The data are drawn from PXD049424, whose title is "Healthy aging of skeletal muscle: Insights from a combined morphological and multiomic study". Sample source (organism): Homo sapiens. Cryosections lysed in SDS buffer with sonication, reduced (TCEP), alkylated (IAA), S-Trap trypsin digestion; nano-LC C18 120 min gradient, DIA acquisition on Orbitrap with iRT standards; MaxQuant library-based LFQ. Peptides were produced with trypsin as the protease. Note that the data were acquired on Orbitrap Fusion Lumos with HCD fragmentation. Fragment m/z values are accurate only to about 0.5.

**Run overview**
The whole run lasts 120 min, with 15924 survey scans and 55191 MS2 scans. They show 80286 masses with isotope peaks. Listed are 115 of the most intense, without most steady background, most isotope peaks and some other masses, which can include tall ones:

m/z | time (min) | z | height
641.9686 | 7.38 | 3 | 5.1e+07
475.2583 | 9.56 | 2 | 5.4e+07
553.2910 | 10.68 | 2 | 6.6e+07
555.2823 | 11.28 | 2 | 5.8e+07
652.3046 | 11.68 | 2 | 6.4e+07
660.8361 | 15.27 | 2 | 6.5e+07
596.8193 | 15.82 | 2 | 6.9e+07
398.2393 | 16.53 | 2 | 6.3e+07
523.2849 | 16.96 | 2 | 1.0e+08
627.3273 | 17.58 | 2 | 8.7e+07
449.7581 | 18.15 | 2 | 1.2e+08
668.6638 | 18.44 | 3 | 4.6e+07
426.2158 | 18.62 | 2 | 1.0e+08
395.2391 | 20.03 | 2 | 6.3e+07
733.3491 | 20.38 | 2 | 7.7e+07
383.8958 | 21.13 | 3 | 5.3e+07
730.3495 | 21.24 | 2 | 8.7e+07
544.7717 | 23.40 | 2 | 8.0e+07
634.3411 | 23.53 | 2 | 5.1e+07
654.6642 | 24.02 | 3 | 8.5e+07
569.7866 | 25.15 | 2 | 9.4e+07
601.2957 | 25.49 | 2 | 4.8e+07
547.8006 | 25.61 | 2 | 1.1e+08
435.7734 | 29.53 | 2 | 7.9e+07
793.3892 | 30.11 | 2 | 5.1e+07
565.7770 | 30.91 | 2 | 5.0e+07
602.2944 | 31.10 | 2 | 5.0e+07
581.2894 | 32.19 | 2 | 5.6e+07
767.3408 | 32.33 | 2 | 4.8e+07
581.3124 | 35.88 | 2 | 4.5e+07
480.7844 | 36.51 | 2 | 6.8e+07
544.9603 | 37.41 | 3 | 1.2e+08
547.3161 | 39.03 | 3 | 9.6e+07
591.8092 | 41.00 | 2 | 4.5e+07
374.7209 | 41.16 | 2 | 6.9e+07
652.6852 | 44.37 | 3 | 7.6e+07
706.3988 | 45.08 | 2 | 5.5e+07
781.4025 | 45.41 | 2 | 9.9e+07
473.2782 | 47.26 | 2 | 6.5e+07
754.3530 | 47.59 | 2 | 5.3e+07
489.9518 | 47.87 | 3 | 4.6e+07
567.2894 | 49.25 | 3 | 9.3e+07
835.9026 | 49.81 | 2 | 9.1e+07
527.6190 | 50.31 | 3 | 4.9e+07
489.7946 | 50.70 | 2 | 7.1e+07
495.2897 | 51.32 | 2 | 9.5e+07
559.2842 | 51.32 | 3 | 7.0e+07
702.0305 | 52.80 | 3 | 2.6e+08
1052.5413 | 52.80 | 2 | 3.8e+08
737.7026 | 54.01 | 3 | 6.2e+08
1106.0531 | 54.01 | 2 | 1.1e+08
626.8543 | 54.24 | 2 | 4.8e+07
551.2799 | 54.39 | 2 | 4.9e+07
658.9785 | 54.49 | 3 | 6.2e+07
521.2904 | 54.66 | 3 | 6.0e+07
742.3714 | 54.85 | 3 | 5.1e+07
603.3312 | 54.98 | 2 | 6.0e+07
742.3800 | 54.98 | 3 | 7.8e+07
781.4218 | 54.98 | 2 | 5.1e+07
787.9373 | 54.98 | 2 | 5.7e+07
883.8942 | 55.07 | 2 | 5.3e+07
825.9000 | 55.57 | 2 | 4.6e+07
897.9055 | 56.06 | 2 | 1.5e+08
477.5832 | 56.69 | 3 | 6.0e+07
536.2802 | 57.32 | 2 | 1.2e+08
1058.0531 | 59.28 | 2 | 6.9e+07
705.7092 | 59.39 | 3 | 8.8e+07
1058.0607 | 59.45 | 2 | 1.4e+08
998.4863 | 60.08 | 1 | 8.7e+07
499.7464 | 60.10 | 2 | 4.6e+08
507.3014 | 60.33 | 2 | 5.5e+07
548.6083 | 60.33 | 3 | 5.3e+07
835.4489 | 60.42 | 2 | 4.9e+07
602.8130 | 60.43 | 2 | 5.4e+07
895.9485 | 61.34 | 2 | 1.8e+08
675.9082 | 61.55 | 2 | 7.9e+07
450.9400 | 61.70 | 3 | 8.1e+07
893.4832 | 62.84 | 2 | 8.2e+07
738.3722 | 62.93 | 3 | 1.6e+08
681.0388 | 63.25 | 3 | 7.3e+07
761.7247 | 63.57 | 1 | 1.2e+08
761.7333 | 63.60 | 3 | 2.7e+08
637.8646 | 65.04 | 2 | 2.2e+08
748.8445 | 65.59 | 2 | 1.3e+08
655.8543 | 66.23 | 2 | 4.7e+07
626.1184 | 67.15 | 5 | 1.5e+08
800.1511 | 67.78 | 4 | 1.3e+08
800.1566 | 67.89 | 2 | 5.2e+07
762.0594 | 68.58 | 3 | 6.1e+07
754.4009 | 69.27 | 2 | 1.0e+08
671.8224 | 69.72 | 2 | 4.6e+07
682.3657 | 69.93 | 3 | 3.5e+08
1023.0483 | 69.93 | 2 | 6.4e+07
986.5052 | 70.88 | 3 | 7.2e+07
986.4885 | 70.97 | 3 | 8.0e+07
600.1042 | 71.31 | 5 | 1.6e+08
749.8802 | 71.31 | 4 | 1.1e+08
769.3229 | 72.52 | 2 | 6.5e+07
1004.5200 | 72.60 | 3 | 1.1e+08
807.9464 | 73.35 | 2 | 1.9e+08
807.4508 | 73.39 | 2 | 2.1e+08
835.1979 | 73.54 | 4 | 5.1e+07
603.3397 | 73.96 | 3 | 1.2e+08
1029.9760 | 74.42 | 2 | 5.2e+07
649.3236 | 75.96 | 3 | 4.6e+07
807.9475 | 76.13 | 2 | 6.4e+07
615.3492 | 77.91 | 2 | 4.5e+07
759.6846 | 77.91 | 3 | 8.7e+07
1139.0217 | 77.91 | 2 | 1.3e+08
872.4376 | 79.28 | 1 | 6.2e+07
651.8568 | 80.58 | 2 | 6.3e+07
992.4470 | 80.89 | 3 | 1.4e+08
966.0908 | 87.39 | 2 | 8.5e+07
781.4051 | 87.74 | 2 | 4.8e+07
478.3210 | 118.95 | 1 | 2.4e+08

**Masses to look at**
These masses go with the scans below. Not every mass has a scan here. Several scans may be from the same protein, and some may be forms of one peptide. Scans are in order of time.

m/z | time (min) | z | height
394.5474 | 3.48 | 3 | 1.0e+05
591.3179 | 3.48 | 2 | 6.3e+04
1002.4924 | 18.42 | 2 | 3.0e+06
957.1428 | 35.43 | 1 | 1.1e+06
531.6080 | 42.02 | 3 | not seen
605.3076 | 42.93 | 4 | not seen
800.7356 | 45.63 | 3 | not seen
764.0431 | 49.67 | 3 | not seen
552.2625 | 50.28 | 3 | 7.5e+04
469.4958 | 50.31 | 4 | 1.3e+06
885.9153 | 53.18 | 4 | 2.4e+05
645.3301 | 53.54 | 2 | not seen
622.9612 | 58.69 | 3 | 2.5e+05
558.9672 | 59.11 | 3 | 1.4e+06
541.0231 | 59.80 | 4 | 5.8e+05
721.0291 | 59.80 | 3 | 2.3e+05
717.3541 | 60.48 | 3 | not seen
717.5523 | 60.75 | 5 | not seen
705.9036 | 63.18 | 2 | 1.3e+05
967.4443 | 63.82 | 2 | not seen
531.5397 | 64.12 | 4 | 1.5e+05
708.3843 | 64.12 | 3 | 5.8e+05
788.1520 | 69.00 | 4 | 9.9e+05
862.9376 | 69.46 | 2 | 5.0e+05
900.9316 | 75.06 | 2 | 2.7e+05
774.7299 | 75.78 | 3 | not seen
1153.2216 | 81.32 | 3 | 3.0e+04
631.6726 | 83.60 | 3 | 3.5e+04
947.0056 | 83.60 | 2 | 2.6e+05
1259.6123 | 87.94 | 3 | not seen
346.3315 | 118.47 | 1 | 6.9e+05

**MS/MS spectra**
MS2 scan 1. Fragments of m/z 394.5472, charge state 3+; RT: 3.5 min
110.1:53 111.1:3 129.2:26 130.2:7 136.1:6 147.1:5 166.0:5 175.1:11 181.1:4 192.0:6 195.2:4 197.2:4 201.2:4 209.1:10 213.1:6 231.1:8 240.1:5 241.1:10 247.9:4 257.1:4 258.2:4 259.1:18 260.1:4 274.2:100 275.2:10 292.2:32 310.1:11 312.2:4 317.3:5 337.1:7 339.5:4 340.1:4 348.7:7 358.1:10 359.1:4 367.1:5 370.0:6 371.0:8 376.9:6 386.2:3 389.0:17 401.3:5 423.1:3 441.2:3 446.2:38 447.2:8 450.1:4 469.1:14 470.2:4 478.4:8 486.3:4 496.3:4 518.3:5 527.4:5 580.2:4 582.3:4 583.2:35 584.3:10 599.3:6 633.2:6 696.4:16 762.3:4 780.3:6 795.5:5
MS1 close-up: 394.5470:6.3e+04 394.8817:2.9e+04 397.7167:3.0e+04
Peak annotations:
  110.1 imm(H)
  175.1 y1
  240.1 b2-H2O
  241.1 b2-NH3
  257.1 y2-NH3
  274.2 y2
  292.2 y5^2
  348.7 y6^2
  446.2 y4
  447.2 y4 13C
  469.1 b4-NH3
  470.2 b4-NH3 13C
  486.3 b4
  527.4 y9^2
  583.2 y5
  584.3 y5 13C
  599.3 b5
  696.4 y6
  795.5 y7
Top hit: KEEVIHGDVR
Certainty: near certain

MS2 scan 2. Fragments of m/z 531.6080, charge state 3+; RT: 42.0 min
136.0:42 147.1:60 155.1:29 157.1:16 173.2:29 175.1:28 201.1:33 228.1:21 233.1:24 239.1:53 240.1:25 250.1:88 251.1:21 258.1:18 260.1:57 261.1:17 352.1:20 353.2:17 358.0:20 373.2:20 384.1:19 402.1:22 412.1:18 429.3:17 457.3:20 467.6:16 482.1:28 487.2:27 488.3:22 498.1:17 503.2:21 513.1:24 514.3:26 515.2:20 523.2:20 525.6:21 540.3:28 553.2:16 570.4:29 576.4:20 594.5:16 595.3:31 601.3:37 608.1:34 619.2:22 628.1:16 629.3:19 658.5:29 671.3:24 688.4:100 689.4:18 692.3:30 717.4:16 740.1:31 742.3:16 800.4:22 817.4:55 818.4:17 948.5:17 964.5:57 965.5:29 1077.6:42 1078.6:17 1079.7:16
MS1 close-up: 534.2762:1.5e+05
Peak annotations:
  136.0 imm(Y)
  147.1 y1
  250.1 a2
  260.1 y2
  373.2 y3
  487.2 y4
  525.6 precursor-H2O^3
  601.3 y5
  608.1 y10^2
  629.3 b5
  658.5 y11^2 or b11-H2O^2
  688.4 y6
  689.4 y6 13C
  740.1 y12^2
  800.4 y7-NH3
  817.4 y7
  818.4 y7 13C
  964.5 y8
  965.5 y8 13C
  1077.6 y9
  1078.6 y9 13C
Top hit: NYTHIFESNNLIK
Certainty: near certain

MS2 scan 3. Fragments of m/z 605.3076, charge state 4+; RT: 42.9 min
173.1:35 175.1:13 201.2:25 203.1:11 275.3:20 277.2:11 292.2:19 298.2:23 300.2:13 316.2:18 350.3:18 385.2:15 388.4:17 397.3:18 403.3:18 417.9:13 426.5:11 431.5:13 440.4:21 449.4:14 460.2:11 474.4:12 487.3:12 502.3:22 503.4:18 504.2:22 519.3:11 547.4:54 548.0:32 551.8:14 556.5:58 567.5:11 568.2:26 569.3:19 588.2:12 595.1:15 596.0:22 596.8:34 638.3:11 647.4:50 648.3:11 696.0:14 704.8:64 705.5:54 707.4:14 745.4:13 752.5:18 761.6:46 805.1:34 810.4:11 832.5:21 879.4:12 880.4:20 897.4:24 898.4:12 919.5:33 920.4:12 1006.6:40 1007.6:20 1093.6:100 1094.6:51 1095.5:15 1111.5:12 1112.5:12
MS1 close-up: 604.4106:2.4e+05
Peak annotations:
  275.3 y2
  292.2 b2
  388.4 y3
  449.4 b7^2
  460.2 y8^2
  487.3 y4
  547.4 y10^2
  568.2 b4
  647.4 y12^2
  696.0 y13-H2O^2
  704.8 y13^2
  745.4 y6
  761.6 y14^2
  805.1 y15^2
  810.4 b6
  832.5 y7
  879.4 b7-H2O
  880.4 b7-NH3
  897.4 b7
  898.4 b7 13C
  919.5 y8
  920.4 y8 13C
  1006.6 y9
  1007.6 y9 13C
  1093.6 y10
  1094.6 y10 13C
Top hit: YKFENQSLDSISSSSEEVLKK
Certainty: near certain

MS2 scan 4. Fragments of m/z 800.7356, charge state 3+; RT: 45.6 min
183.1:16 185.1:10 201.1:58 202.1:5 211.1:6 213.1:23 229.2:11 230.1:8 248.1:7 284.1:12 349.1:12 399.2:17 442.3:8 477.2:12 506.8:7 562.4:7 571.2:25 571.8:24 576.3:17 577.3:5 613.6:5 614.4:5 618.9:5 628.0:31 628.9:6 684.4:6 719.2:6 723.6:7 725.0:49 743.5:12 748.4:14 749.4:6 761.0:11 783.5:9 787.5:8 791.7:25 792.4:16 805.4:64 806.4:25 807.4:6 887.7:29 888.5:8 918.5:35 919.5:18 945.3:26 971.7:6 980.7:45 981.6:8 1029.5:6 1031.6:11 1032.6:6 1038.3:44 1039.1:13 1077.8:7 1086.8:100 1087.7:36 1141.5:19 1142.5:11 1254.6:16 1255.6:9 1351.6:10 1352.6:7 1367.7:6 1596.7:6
Peak annotations:
  201.1 a2
  211.1 b2-H2O
  229.2 b2
  248.1 y2
  349.1 y3
  477.2 y4
  571.8 y11-H2O^2
  576.3 y5
  577.3 y5 13C
  723.6 y13^2
  725.0 y20^3
  748.4 y7
  749.4 y7 13C
  787.5 y14^2 or y8-H2O
  805.4 y8
  806.4 y8 13C
  887.7 y16^2
  918.5 y9
  919.5 y9 13C
  945.3 y17^2
  971.7 y18-H2O^2
  980.7 y18^2
  1031.6 y10
  1032.6 y10 13C
  1038.3 y19^2
  1086.8 y20^2
  1351.6 b12-H2O
Top hit: EVPDADSLQREEIIGGDVQTTK
Certainty: near certain

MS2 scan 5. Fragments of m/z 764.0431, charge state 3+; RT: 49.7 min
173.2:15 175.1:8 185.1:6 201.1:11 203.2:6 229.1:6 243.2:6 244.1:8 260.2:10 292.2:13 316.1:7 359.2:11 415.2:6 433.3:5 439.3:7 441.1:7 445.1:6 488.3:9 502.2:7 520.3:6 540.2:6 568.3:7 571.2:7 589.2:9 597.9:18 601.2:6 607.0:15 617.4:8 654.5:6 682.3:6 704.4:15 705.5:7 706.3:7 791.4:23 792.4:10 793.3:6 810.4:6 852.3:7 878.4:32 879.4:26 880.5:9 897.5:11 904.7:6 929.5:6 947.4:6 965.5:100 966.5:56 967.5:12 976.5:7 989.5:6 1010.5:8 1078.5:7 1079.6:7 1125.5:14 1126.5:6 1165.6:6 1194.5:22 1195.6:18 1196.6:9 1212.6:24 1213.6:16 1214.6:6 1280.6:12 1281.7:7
Against scan 3, this peptide measures about 128.09 Da lighter. The peaks in common include scan 3's b2, b4, b6 and b7. Moved by the same mass: scan 3's y3 to 260.2 (y2 here), y4 to 359.2 (y3 here), y6 to 617.4 (y5 here), y7 to 704.4 (y6 here), y8 to 791.4 (y7 here).
Peak annotations:
  243.2 y2-NH3
  260.2 y2
  292.2 b2
  359.2 y3
  439.3 b3
  488.3 y4
  568.3 b4
  597.9 b10-H2O^2
  607.0 b10^2
  617.4 y5
  682.3 b5
  704.4 y6
  705.5 y6 13C
  791.4 y7
  810.4 b6
  878.4 y8
  897.5 b7
  947.4 y9-H2O
  965.5 y9
  1010.5 b8
  1078.5 y10
  1125.5 b9
  1126.5 b9 13C
  1165.6 y11
  1194.5 b10-H2O
  1195.6 b10-H2O 13C
  1212.6 b10
  1213.6 b10 13C
  1280.6 y12
  1281.7 y12 13C
Top hit: YKFENQSLDSISSSSEEVLK
Certainty: near certain

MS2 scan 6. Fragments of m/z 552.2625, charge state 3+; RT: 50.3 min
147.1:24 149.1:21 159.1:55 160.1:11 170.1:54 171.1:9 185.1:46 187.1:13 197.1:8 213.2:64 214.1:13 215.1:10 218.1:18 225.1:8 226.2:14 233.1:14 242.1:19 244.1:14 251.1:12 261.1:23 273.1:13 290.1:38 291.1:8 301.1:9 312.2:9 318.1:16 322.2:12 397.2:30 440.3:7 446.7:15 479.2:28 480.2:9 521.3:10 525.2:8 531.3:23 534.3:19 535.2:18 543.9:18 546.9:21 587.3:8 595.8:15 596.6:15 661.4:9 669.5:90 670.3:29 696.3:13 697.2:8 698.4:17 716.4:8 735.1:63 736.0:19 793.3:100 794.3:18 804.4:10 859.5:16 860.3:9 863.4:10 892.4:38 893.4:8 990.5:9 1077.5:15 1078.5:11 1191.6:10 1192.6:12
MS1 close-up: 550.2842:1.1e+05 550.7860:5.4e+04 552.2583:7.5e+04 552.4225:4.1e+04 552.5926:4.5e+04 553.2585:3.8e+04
Peak annotations:
  147.1 y1
  159.1 imm(W)
  244.1 y2-NH3
  261.1 y2
  290.1 a2
  318.1 b2
  446.7 y11^3
  479.2 y4
  480.2 y4 13C
  531.3 y9^2 or b8^2
  595.8 y10^2
  669.5 y11^2
  735.1 y12^2
  804.4 y7
Top hit: WMFETRPLDSMNK
Certainty: near certain

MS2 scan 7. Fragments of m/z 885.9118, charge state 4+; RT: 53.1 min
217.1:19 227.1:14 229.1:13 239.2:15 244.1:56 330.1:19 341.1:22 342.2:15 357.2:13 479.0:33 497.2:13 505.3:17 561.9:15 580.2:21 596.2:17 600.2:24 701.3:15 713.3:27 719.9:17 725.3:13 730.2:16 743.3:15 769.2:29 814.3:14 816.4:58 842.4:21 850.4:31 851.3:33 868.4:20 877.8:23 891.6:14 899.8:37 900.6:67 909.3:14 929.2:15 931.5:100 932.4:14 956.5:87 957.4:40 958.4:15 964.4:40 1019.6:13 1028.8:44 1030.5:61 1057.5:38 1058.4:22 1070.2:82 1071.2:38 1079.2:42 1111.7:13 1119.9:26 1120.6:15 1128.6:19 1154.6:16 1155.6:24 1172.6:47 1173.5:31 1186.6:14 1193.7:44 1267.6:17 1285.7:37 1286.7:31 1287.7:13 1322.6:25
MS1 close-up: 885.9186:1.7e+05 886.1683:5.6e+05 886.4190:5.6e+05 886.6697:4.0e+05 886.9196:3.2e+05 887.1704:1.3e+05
Peak annotations:
  227.1 y2-NH3
  239.2 b2
  244.1 y2
  357.2 y3
  479.0 y8^2
  497.2 b4
  596.2 b5
  713.3 y6-NH3
  719.9 b18^3
  842.4 y7-NH3
  850.4 b14^2
  899.8 b15^2
  909.3 b8
  956.5 y8
  957.4 y8 13C
  964.4 b16^2
  1019.6 b17-H2O^2
  1028.8 b17^2
  1057.5 y9
  1058.4 y9 13C
  1070.2 b18-H2O^2
  1079.2 b18^2
  1128.6 b19^2
  1154.6 y10-H2O
  1155.6 y10-NH3
  1172.6 y10
  1173.5 y10 13C
  1267.6 y11-H2O
  1285.7 y11
  1286.7 y11 13C
Top hit: HTEEVNQASQFHQYVQETVIDTPEDEEIPK
Certainty: near certain

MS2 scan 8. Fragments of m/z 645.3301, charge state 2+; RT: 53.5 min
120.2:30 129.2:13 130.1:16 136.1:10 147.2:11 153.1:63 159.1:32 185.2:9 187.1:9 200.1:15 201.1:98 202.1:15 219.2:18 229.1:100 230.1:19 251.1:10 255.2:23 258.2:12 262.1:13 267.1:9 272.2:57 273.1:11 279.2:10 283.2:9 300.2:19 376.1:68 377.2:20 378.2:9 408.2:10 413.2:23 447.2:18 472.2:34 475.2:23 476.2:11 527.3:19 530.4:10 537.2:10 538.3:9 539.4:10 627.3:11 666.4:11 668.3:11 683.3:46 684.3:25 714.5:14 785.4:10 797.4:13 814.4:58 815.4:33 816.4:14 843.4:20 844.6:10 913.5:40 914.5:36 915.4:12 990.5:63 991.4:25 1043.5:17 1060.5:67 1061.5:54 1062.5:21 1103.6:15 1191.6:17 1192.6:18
Peak annotations:
  120.2 imm(F)
  129.2 y1-H2O
  130.1 y1-NH3
  147.2 y1
  262.1 y2
  272.2 a2
  300.2 b2
  447.2 b3
  472.2 y4
  714.5 y6
  843.4 y7
  844.6 y7 13C
  990.5 y8
  991.4 y8 13C
  1103.6 y9
Top hit: WLFENQPIDK
Certainty: near certain

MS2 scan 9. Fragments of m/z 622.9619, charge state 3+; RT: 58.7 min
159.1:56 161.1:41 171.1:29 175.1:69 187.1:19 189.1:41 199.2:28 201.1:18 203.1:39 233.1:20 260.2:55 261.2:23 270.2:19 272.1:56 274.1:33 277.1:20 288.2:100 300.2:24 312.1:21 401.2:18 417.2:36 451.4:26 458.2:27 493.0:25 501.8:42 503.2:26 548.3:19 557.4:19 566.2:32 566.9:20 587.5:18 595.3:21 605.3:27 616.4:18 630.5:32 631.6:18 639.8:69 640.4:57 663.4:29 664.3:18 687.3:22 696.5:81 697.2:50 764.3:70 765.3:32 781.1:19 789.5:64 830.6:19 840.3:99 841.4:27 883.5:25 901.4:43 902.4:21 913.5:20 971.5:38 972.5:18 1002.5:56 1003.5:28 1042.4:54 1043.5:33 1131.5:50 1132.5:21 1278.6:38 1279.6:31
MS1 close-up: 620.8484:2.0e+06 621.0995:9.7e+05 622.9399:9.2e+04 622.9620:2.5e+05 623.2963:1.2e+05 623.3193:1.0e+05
Peak annotations:
  159.1 imm(W)
  161.1 a2
  171.1 b2-H2O
  175.1 y1
  189.1 b2
  270.2 y2-H2O
  272.1 b3-H2O
  288.2 y2
  417.2 y3
  451.4 y7^2
  458.2 b4-H2O
  493.0 y8-H2O^2
  501.8 y8^2
  557.4 y9-H2O^2
  566.2 y9^2
  639.8 y10^2
  663.4 y5
  687.3 y11-H2O^2
  696.5 y11^2
  764.3 y6
  765.3 y6 13C
  789.5 y12^2
  840.3 y13^2
  883.5 y14^2
  901.4 y7
  902.4 y7 13C
  1002.5 y8
  1003.5 y8 13C
  1131.5 y9
  1132.5 y9 13C
  1278.6 y10
  1279.6 y10 13C
Top hit: TSTWLFETHTMDELR
Certainty: near certain

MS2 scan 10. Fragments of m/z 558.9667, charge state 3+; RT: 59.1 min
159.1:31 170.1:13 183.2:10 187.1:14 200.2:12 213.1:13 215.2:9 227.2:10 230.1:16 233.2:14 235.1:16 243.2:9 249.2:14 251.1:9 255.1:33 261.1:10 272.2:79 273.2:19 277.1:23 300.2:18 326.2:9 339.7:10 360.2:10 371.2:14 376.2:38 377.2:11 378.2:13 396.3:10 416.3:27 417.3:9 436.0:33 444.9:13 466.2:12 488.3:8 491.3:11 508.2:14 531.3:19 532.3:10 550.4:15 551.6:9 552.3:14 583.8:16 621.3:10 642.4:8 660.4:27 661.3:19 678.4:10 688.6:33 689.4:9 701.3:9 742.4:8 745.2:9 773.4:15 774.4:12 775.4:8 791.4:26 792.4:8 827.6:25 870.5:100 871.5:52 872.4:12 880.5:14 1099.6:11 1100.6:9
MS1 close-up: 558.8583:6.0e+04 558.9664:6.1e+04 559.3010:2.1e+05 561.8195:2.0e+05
Peak annotations:
  159.1 imm(W)
  272.2 a2
  300.2 b2
  416.3 y3
  417.3 y3 13C
  436.0 y7^2
  508.2 b8^2
  531.3 y4
  550.4 y9^2
  621.3 b10-H2O^2
  660.4 y5
  688.6 y11^2
  745.2 y12^2
  773.4 y6
  870.5 y7
  871.5 y7 13C
  1099.6 y9
  1100.6 y9 13C
Top hit: WIFETQPLEDIRK
Certainty: near certain

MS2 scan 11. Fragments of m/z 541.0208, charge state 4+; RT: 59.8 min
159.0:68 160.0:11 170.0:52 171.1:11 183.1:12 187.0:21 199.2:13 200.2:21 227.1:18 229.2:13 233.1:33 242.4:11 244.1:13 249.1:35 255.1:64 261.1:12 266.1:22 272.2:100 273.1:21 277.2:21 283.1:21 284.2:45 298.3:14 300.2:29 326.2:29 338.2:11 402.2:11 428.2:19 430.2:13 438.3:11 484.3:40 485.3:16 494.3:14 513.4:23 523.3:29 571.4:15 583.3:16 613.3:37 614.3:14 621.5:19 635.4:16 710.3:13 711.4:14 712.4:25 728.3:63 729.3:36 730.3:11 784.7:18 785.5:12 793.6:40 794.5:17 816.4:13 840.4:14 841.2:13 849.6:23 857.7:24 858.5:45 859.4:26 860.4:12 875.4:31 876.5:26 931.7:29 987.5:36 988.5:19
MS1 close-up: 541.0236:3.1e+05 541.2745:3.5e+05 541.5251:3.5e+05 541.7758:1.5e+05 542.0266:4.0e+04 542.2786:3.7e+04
Peak annotations:
  159.0 imm(W)
  199.2 y3^2
  266.1 y2-H2O
  272.2 a2
  284.2 y2
  300.2 b2
  484.3 y4
  485.3 y4 13C
  513.4 b8-H2O^2
  613.3 y5
  614.3 y5 13C
  710.3 y6-H2O
  728.3 y6
  729.3 y6 13C
  793.6 y13^2
  816.4 b6-NH3
  875.4 y7
  931.7 y15^2
Top hit: WLFETRPIDQFDESIHK
Certainty: very likely

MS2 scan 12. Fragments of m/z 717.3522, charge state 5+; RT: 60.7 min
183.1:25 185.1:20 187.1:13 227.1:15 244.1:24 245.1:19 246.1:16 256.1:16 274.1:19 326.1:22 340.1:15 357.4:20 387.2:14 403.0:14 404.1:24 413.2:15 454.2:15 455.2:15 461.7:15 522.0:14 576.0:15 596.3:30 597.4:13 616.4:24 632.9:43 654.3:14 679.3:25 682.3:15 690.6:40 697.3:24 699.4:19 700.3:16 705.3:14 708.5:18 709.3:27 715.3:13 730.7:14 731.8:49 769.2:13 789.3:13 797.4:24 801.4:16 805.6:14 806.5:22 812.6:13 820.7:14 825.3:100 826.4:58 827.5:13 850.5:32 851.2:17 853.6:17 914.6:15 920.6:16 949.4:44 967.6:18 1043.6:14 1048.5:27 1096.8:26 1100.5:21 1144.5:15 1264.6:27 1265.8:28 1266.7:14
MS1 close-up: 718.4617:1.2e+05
Peak annotations:
  413.2 b6^2
  461.7 b7^2
  576.0 b9^2
  596.3 b4
  597.4 b4 13C
  616.4 y17^3
  632.9 y12^2
  679.3 b5-H2O
  697.3 b5
  715.3 y7
  731.8 y20^3
  769.2 y21^3
  797.4 a6
  825.3 b6
  826.4 b6 13C
  850.5 y23^3
  967.6 y9
  1096.8 y20^2
  1264.6 y12
Top hit: YRFETQPLDQISEESHNIMPSIDHIQGGNVK
Certainty: near certain

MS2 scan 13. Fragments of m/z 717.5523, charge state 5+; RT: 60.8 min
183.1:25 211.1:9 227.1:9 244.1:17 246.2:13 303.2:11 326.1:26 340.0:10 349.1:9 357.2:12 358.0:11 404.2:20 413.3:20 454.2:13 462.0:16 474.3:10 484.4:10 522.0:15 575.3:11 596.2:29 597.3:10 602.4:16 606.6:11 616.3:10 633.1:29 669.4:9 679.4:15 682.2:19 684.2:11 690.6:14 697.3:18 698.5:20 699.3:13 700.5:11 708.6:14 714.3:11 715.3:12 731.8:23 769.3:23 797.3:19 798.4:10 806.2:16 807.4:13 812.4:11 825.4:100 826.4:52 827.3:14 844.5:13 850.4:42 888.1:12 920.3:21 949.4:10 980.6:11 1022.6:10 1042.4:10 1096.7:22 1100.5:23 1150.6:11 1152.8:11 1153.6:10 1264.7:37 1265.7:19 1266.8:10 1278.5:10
Peak annotations:
  246.2 y2
  303.2 b2-NH3
  413.3 b6^2
  462.0 b7^2
  474.3 y5
  484.4 y9^2
  596.2 b4
  597.3 b4 13C
  602.4 y6
  633.1 y12^2
  669.4 a5
  679.4 b5-H2O
  697.3 b5
  698.5 y13^2
  715.3 y7
  825.4 b6
  826.4 b6 13C
  850.4 y23^3
  888.1 y24^3
  949.4 y9-H2O
  1096.7 y20^2
  1150.6 b9
  1264.7 y12
  1265.7 y12 13C
  1278.5 b10
Top hit: YRFETQPLDQISEESHNIMPSIDHIQGGNVK as its M+1 isotope
Certainty: likely
Close rivals: YRFETQPLDQISEESHN(deam)IMPSIDHIQGGNVK (long shot)

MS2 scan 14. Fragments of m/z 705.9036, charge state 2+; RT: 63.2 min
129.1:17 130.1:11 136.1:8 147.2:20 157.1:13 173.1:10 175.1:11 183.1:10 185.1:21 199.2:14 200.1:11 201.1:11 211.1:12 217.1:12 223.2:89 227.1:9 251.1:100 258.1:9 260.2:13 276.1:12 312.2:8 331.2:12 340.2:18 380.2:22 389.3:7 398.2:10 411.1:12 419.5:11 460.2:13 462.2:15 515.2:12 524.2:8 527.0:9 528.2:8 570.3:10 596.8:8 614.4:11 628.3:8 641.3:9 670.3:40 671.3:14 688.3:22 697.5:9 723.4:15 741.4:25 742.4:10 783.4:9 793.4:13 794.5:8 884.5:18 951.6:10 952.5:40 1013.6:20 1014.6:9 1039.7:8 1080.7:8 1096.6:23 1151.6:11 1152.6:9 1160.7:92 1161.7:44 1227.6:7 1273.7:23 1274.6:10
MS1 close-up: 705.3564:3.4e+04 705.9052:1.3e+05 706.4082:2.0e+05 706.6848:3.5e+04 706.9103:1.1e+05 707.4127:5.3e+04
Peak annotations:
  129.1 y1-H2O
  147.2 y1
  223.2 a2
  251.1 b2
  260.2 y2
  331.2 y3
  380.2 b3-H2O
  398.2 b3
  460.2 y4
  628.3 b5
  670.3 y6
  671.3 y6 13C
  723.4 b6-H2O
  741.4 b6
  742.4 b6 13C
  783.4 y7
  884.5 y8
  951.6 b8
  1013.6 y9
  1014.6 y9 13C
  1080.7 b9
  1151.6 b10
  1152.6 b10 13C
  1160.7 y10
  1161.7 y10 13C
  1273.7 y11
  1274.6 y11 13C
Top hit: HLFETLPIEALK
Certainty: near certain

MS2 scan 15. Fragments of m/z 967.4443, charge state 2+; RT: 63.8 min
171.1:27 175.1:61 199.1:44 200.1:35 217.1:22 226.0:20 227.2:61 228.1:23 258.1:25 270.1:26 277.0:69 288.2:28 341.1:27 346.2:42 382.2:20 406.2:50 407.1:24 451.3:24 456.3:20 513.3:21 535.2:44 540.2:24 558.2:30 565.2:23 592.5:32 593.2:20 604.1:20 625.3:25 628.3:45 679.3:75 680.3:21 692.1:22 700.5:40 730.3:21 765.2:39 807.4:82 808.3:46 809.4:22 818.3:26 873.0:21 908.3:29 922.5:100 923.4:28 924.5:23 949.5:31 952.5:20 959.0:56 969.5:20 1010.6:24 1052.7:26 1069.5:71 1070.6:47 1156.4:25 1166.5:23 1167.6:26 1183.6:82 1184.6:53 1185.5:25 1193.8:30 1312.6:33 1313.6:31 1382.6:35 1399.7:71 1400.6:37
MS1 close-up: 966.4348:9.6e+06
Peak annotations:
  175.1 y1
  270.1 y2-H2O
  288.2 y2
  406.2 b3
  451.3 y3
  535.2 b4
  565.2 y4
  592.5 y9^2
  604.1 b5-H2O
  628.3 b10^2
  679.3 y5
  680.3 y5 13C
  700.5 y11^2
  765.2 y12^2
  807.4 y6
  808.3 y6 13C
  922.5 y7
  923.4 y7 13C
  1069.5 y8
  1070.6 y8 13C
  1166.5 y9-NH3
  1183.6 y9
  1184.6 y9 13C
  1312.6 y10
  1313.6 y10 13C
  1399.7 y11
  1400.6 y11 13C
Top hit: (pyro)-QFFESENFDKNNYIR
Certainty: near certain

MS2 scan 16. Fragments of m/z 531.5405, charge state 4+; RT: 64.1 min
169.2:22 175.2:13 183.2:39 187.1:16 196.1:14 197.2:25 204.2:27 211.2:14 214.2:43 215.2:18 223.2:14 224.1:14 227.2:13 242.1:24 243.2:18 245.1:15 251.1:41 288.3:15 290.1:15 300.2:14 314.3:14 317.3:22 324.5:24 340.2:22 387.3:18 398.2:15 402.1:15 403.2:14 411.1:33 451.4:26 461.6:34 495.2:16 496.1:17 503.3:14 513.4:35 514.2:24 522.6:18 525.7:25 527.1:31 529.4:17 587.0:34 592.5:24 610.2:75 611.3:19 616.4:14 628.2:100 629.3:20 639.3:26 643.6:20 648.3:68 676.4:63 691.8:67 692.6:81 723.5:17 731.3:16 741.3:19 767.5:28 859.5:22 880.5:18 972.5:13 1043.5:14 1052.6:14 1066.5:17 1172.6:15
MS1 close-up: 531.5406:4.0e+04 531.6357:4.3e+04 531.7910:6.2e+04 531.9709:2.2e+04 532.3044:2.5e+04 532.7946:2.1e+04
Against scan 14, this peptide measures about 712.34 Da heavier. Shared peaks include that scan's b2, b3, b5 and b6. Moved by the same mass: scan 14's y1 to 859.5 (y8 here), y2 to 972.5 (y9 here), y3 to 1043.5 (y10 here), y4 to 1172.6 (y11 here).
Peak annotations:
  187.1 y2-NH3
  204.2 y2
  223.2 a2
  251.1 b2
  300.2 y3-NH3
  317.3 y3
  398.2 b3
  461.6 y13^3
  522.6 y10^2
  529.4 y5
  587.0 y11^2
  610.2 b5-H2O
  611.3 b5-H2O 13C
  616.4 y6
  628.2 b5
  629.3 b5 13C
  643.6 y12^2
  691.8 y13^2
  723.5 b6-H2O
  731.3 y7
  741.3 b6
  859.5 y8
  972.5 y9
  1043.5 y10
  1172.6 y11
Top hit: HLFETLPIEALKDSPDIGK
Certainty: near certain

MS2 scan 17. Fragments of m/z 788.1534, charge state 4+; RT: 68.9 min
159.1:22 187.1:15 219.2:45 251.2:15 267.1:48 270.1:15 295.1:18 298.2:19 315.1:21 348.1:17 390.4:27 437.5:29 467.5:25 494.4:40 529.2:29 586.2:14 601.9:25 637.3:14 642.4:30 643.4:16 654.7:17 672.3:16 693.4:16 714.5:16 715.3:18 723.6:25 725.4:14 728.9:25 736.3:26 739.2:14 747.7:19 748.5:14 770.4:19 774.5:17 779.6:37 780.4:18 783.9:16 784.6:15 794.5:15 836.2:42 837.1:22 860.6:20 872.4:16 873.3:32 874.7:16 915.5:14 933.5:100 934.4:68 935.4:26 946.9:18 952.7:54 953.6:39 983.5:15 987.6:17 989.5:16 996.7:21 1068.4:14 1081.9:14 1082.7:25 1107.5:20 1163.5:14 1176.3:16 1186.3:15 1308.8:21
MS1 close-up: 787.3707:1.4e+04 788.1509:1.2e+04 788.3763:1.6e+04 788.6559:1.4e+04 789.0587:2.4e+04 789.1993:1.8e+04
Peak annotations:
  267.1 a2
  270.1 y2-H2O
  295.1 b2
  390.4 y6^2
  529.2 y4
  642.4 y5
  643.4 y5 13C
  672.3 b5
  715.3 b18^3
  723.6 y12^2 or b12-H2O^2
  779.6 y6
  780.4 y6 13C
  783.9 precursor-H2O^4
  860.6 y7-H2O or y22^3
  872.4 y15^2
  874.7 b22^3
  952.7 y24^3
  989.5 y8-H2O
  1107.5 y19^2
  1186.3 b20^2
  1308.8 y11
Top hit: YMFETQHLDQLGQLHSVDEVHLLQLR
Certainty: near certain

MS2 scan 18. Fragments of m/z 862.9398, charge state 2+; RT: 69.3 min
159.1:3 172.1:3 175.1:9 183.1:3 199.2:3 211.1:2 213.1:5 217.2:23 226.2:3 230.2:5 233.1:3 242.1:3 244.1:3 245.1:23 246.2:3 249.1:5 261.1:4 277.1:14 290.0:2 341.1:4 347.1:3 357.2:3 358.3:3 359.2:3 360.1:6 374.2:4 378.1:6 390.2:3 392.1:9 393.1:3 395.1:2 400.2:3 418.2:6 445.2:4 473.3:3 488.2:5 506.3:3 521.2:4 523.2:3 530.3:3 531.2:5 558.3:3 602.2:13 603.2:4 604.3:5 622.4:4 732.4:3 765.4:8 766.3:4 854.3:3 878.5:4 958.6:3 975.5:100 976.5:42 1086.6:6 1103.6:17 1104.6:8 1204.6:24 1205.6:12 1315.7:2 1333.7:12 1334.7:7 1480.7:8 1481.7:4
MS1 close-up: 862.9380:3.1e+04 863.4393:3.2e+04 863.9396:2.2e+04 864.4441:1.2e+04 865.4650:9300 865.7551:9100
Peak annotations:
  175.1 y1
  217.2 a2
  245.1 b2
  290.0 y2
  374.2 b3-H2O
  392.1 b3
  393.1 b3 13C
  400.2 y3-H2O
  418.2 y3
  488.2 y8^2
  521.2 b4
  531.2 y4
  602.2 y5
  603.2 y5 13C
  604.3 b5-H2O
  622.4 b5
  732.4 b6-H2O
  765.4 y6
  766.3 y6 13C
  878.5 y7
  975.5 y8
  976.5 y8 13C
  1086.6 y9-NH3
  1103.6 y9
  1104.6 y9 13C
  1204.6 y10
  1205.6 y10 13C
  1315.7 y11-H2O
  1333.7 y11
  1334.7 y11 13C
  1480.7 y12
  1481.7 y12 13C
Top hit: MLFETQPLYAIQDR
Certainty: near certain

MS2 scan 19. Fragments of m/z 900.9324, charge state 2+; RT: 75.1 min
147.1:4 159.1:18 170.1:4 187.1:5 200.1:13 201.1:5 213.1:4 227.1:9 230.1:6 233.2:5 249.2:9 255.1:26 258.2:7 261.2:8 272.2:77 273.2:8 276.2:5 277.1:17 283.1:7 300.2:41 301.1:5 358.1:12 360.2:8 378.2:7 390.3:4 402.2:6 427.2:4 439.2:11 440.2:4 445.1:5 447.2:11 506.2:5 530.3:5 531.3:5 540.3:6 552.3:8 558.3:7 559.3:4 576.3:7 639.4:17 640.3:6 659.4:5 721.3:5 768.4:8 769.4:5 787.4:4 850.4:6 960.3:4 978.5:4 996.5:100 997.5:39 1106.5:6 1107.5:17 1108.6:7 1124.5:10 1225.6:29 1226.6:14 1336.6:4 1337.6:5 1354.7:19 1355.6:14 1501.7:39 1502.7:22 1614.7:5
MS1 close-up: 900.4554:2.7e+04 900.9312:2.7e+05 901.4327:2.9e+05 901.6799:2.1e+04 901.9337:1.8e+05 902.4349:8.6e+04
Peak annotations:
  147.1 y1
  258.2 y2-H2O
  272.2 a2
  276.2 y2
  283.1 b2-NH3
  300.2 b2
  439.2 y3
  440.2 y3 13C
  447.2 b3
  552.3 y4
  558.3 b4-H2O
  576.3 b4
  639.4 y5
  640.3 y5 13C
  659.4 b5-H2O
  768.4 y6
  769.4 y6 13C
  787.4 b6-H2O
  978.5 y8-H2O
  996.5 y8
  997.5 y8 13C
  1106.5 y9-H2O
  1107.5 y9-NH3
  1108.6 y9-NH3 13C
  1124.5 y9
  1225.6 y10
  1226.6 y10 13C
  1336.6 y11-H2O
  1337.6 y11-NH3
  1354.7 y11
  1355.6 y11 13C
  1501.7 y12
  1502.7 y12 13C
  1614.7 y13
Top hit: WLFETQPMESLYEK
Certainty: near certain

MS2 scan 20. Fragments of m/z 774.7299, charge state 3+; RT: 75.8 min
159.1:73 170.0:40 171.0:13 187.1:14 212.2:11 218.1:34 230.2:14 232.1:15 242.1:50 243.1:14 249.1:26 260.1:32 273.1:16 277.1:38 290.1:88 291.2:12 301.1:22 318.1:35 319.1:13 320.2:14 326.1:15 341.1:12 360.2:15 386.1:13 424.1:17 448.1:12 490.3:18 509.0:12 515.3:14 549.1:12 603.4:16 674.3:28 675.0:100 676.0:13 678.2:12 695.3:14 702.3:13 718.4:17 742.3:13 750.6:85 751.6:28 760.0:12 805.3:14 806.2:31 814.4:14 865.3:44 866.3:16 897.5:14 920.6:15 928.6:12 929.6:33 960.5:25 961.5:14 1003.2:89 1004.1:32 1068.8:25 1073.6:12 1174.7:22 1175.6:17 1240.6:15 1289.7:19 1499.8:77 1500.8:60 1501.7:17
Peak annotations:
  159.1 imm(W)
  242.1 y2-H2O
  260.1 y2
  290.1 a2
  318.1 b2
  490.3 y4
  603.4 y5
  695.3 b5
  702.3 y12^2
  718.4 y6
  750.6 y13^2
  805.3 b6-H2O
  814.4 y14^2
  865.3 y15^2
  920.6 y16-H2O^2
  929.6 y16^2
  960.5 y8
  961.5 y8 13C
  1003.2 y17^2
  1068.8 y18^2
  1073.6 y9
  1174.7 y10
  1175.6 y10 13C
  1289.7 y11
  1499.8 y13
  1500.8 y13 13C
Top hit: WMFETQPLDTINKDITEIK
Certainty: near certain

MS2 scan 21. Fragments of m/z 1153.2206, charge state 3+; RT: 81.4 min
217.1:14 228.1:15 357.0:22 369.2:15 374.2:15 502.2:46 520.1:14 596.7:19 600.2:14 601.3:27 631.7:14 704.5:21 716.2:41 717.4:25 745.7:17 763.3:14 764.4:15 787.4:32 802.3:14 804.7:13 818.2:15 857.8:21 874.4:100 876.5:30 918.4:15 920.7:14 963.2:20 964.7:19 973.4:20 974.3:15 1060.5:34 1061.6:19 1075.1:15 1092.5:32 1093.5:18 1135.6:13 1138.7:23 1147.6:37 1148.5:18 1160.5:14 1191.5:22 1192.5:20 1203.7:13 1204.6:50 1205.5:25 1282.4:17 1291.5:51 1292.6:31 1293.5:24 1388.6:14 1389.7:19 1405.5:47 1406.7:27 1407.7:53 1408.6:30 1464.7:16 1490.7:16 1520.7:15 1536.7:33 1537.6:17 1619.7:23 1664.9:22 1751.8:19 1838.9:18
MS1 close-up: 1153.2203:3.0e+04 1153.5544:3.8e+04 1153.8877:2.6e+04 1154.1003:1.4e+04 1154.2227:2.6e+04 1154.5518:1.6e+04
Peak annotations:
  228.1 b2
  357.0 b3
  374.2 y3
  502.2 y4
  596.7 b10^2
  600.2 b5
  601.3 y5
  704.5 b12^2
  716.2 y6
  763.3 b6
  787.4 y7
  874.4 y8
  876.5 y17^2 or b7
  973.4 y9
  974.3 y9 13C
  1060.5 y10
  1061.6 y10 13C
  1075.1 b19-H2O^2
  1092.5 b9
  1093.5 b9 13C
  1147.6 y11
  1148.5 y11 13C
  1191.5 b10
  1192.5 b10 13C
  1204.6 y12
  1205.5 y12 13C
  1291.5 y13 or y25^2
  1388.6 y14-NH3
  1389.7 b12-H2O
  1405.5 y14
  1406.7 y14 13C
  1407.7 b12
  1408.6 b12 13C
  1520.7 b13
  1536.7 y15
  1537.6 y15 13C
  1619.7 b14
  1664.9 y16
  1751.8 y17
  1838.9 y18
Top hit: NLEKDYISEVSEIVSSQMNSGSSVSADVQQAR
Certainty: near certain

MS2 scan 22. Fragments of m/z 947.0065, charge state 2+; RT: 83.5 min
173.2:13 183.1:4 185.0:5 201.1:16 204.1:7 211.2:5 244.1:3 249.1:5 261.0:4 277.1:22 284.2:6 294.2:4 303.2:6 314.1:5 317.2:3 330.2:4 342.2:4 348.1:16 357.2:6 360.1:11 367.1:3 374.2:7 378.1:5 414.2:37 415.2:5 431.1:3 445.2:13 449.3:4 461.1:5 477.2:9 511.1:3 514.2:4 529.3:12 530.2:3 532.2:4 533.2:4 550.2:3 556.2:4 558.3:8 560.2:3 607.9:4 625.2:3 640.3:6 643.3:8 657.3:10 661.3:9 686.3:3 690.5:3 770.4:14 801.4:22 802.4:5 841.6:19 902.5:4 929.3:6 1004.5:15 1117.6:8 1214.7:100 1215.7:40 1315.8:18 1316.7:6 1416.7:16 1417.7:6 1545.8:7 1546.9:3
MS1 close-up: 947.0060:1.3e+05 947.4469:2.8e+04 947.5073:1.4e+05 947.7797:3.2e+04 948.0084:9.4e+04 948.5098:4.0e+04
Peak annotations:
  173.2 a2
  183.1 b2-H2O
  201.1 b2
  204.1 y2
  317.2 y3
  330.2 b3-H2O
  348.1 b3
  414.2 y4
  415.2 y4 13C
  449.3 a4
  477.2 b4
  529.3 y5
  530.2 y5 13C
  560.2 b5-H2O
  607.9 y11^2
  640.3 y6-NH3
  657.3 y6
  661.3 b6-H2O
  770.4 y7
  841.6 y8
  1004.5 y9
  1117.6 y10
  1214.7 y11
  1215.7 y11 13C
  1315.8 y12
  1316.7 y12 13C
  1416.7 y13
  1417.7 y13 13C
  1545.8 y14
  1546.9 y14 13C
Top hit: SLFETTPLYAIQDPLGK
Certainty: near certain

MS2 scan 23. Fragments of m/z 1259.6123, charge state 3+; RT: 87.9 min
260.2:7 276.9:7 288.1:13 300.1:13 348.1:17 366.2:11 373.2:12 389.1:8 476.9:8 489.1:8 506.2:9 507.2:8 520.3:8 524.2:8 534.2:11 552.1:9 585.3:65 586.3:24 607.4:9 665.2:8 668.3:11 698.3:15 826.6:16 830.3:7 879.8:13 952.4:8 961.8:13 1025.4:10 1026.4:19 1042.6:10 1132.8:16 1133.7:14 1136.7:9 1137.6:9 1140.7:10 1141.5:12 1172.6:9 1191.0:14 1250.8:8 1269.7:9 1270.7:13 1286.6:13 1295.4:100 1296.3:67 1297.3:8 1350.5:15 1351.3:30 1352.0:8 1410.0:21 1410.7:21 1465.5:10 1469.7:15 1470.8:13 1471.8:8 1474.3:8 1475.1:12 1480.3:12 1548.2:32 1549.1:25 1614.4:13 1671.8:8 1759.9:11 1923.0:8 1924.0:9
Peak annotations:
  276.9 b4^2
  348.1 b3-H2O
  366.2 b3
  524.2 a4
  534.2 b4-H2O
  552.1 b4
  585.3 y5
  586.3 y5 13C
  698.3 y6
  826.6 y7
  830.3 b6
  879.8 y16^2
  952.4 y17-H2O^2
  961.8 y17^2
  1025.4 y19^2
  1026.4 y9
  1132.8 y21^2
  1140.7 y10
  1269.7 y11
  1295.4 y24^2
  1410.0 y26^2
  1469.7 y13
  1470.8 y13 13C
  1474.3 y27^2
  1548.2 y28^2
  1614.4 b13
  1671.8 y15
Top hit: YTTWMFETQPIDTLGAYSSDTVENAEKIPELAR
Certainty: very likely

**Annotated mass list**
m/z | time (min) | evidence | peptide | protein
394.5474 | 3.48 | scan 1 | KEEVIHGDVR | XIRP2
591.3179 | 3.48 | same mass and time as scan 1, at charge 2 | KEEVIHGDVR | XIRP2
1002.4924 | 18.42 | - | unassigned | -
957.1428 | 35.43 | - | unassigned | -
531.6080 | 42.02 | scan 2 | NYTHIFESNNLIK | XIRP2
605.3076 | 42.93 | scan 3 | YKFENQSLDSISSSSEEVLKK | XIRP2
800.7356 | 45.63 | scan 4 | EVPDADSLQREEIIGGDVQTTK | XIRP2
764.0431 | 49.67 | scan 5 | YKFENQSLDSISSSSEEVLK | XIRP2
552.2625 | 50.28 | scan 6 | WMFETRPLDSMNK | XIRP2
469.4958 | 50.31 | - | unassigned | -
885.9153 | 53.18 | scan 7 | HTEEVNQASQFHQYVQETVIDTPEDEEIPK | XIRP2
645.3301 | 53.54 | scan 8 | WLFENQPIDK | XIRP2
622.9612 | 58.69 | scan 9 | TSTWLFETHTMDELR | XIRP2
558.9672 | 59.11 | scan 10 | WIFETQPLEDIRK | XIRP2
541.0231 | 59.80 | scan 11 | WLFETRPIDQFDESIHK | XIRP2
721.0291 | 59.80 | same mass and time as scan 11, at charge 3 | WLFETRPIDQFDESIHK | XIRP2
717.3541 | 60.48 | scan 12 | YRFETQPLDQISEESHNIMPSIDHIQGGNVK | XIRP2
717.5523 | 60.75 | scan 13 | YRFETQPLDQISEESHNIMPSIDHIQGGNVK as its M+1 isotope (uncertain) | XIRP2
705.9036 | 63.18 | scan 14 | HLFETLPIEALK | XIRP2
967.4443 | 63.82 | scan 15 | (pyro)-QFFESENFDKNNYIR | XIRP2
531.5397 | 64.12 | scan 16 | HLFETLPIEALKDSPDIGK | XIRP2
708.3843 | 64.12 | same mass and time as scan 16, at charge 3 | HLFETLPIEALKDSPDIGK | XIRP2
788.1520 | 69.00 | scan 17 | YMFETQHLDQLGQLHSVDEVHLLQLR | XIRP2
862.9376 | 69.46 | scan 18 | MLFETQPLYAIQDR | XIRP2
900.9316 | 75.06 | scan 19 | WLFETQPMESLYEK | XIRP2
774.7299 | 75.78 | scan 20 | WMFETQPLDTINKDITEIK | XIRP2
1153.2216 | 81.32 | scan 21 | NLEKDYISEVSEIVSSQMNSGSSVSADVQQAR | XIRP2
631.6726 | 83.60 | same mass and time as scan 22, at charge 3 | SLFETTPLYAIQDPLGK | XIRP2
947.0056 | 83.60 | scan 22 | SLFETTPLYAIQDPLGK | XIRP2
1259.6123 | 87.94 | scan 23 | YTTWMFETQPIDTLGAYSSDTVENAEKIPELAR | XIRP2
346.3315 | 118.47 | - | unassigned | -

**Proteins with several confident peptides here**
- Scans 1, 2, 3, 4, 5, 6, 7, 8, 9, 10, 11, 12, 13, 14, 15, 16, 17, 18, 19, 20, 21, 22 and 23: 22 peptides of Xin actin-binding repeat-containing protein 2 (XIRP2, A4UGR9). These scans cover residues 155-184, 337-368, 441-473, 481-493, 519-544, 597-615, 680-720, 739-751, 772-784, 806-822, 844-860, 921-934, 1027-1047, 1066-1075, 1139-1152, 1164-1173, 1214-1244, 1248-1262 and 1276-1290 of its 3374 residues.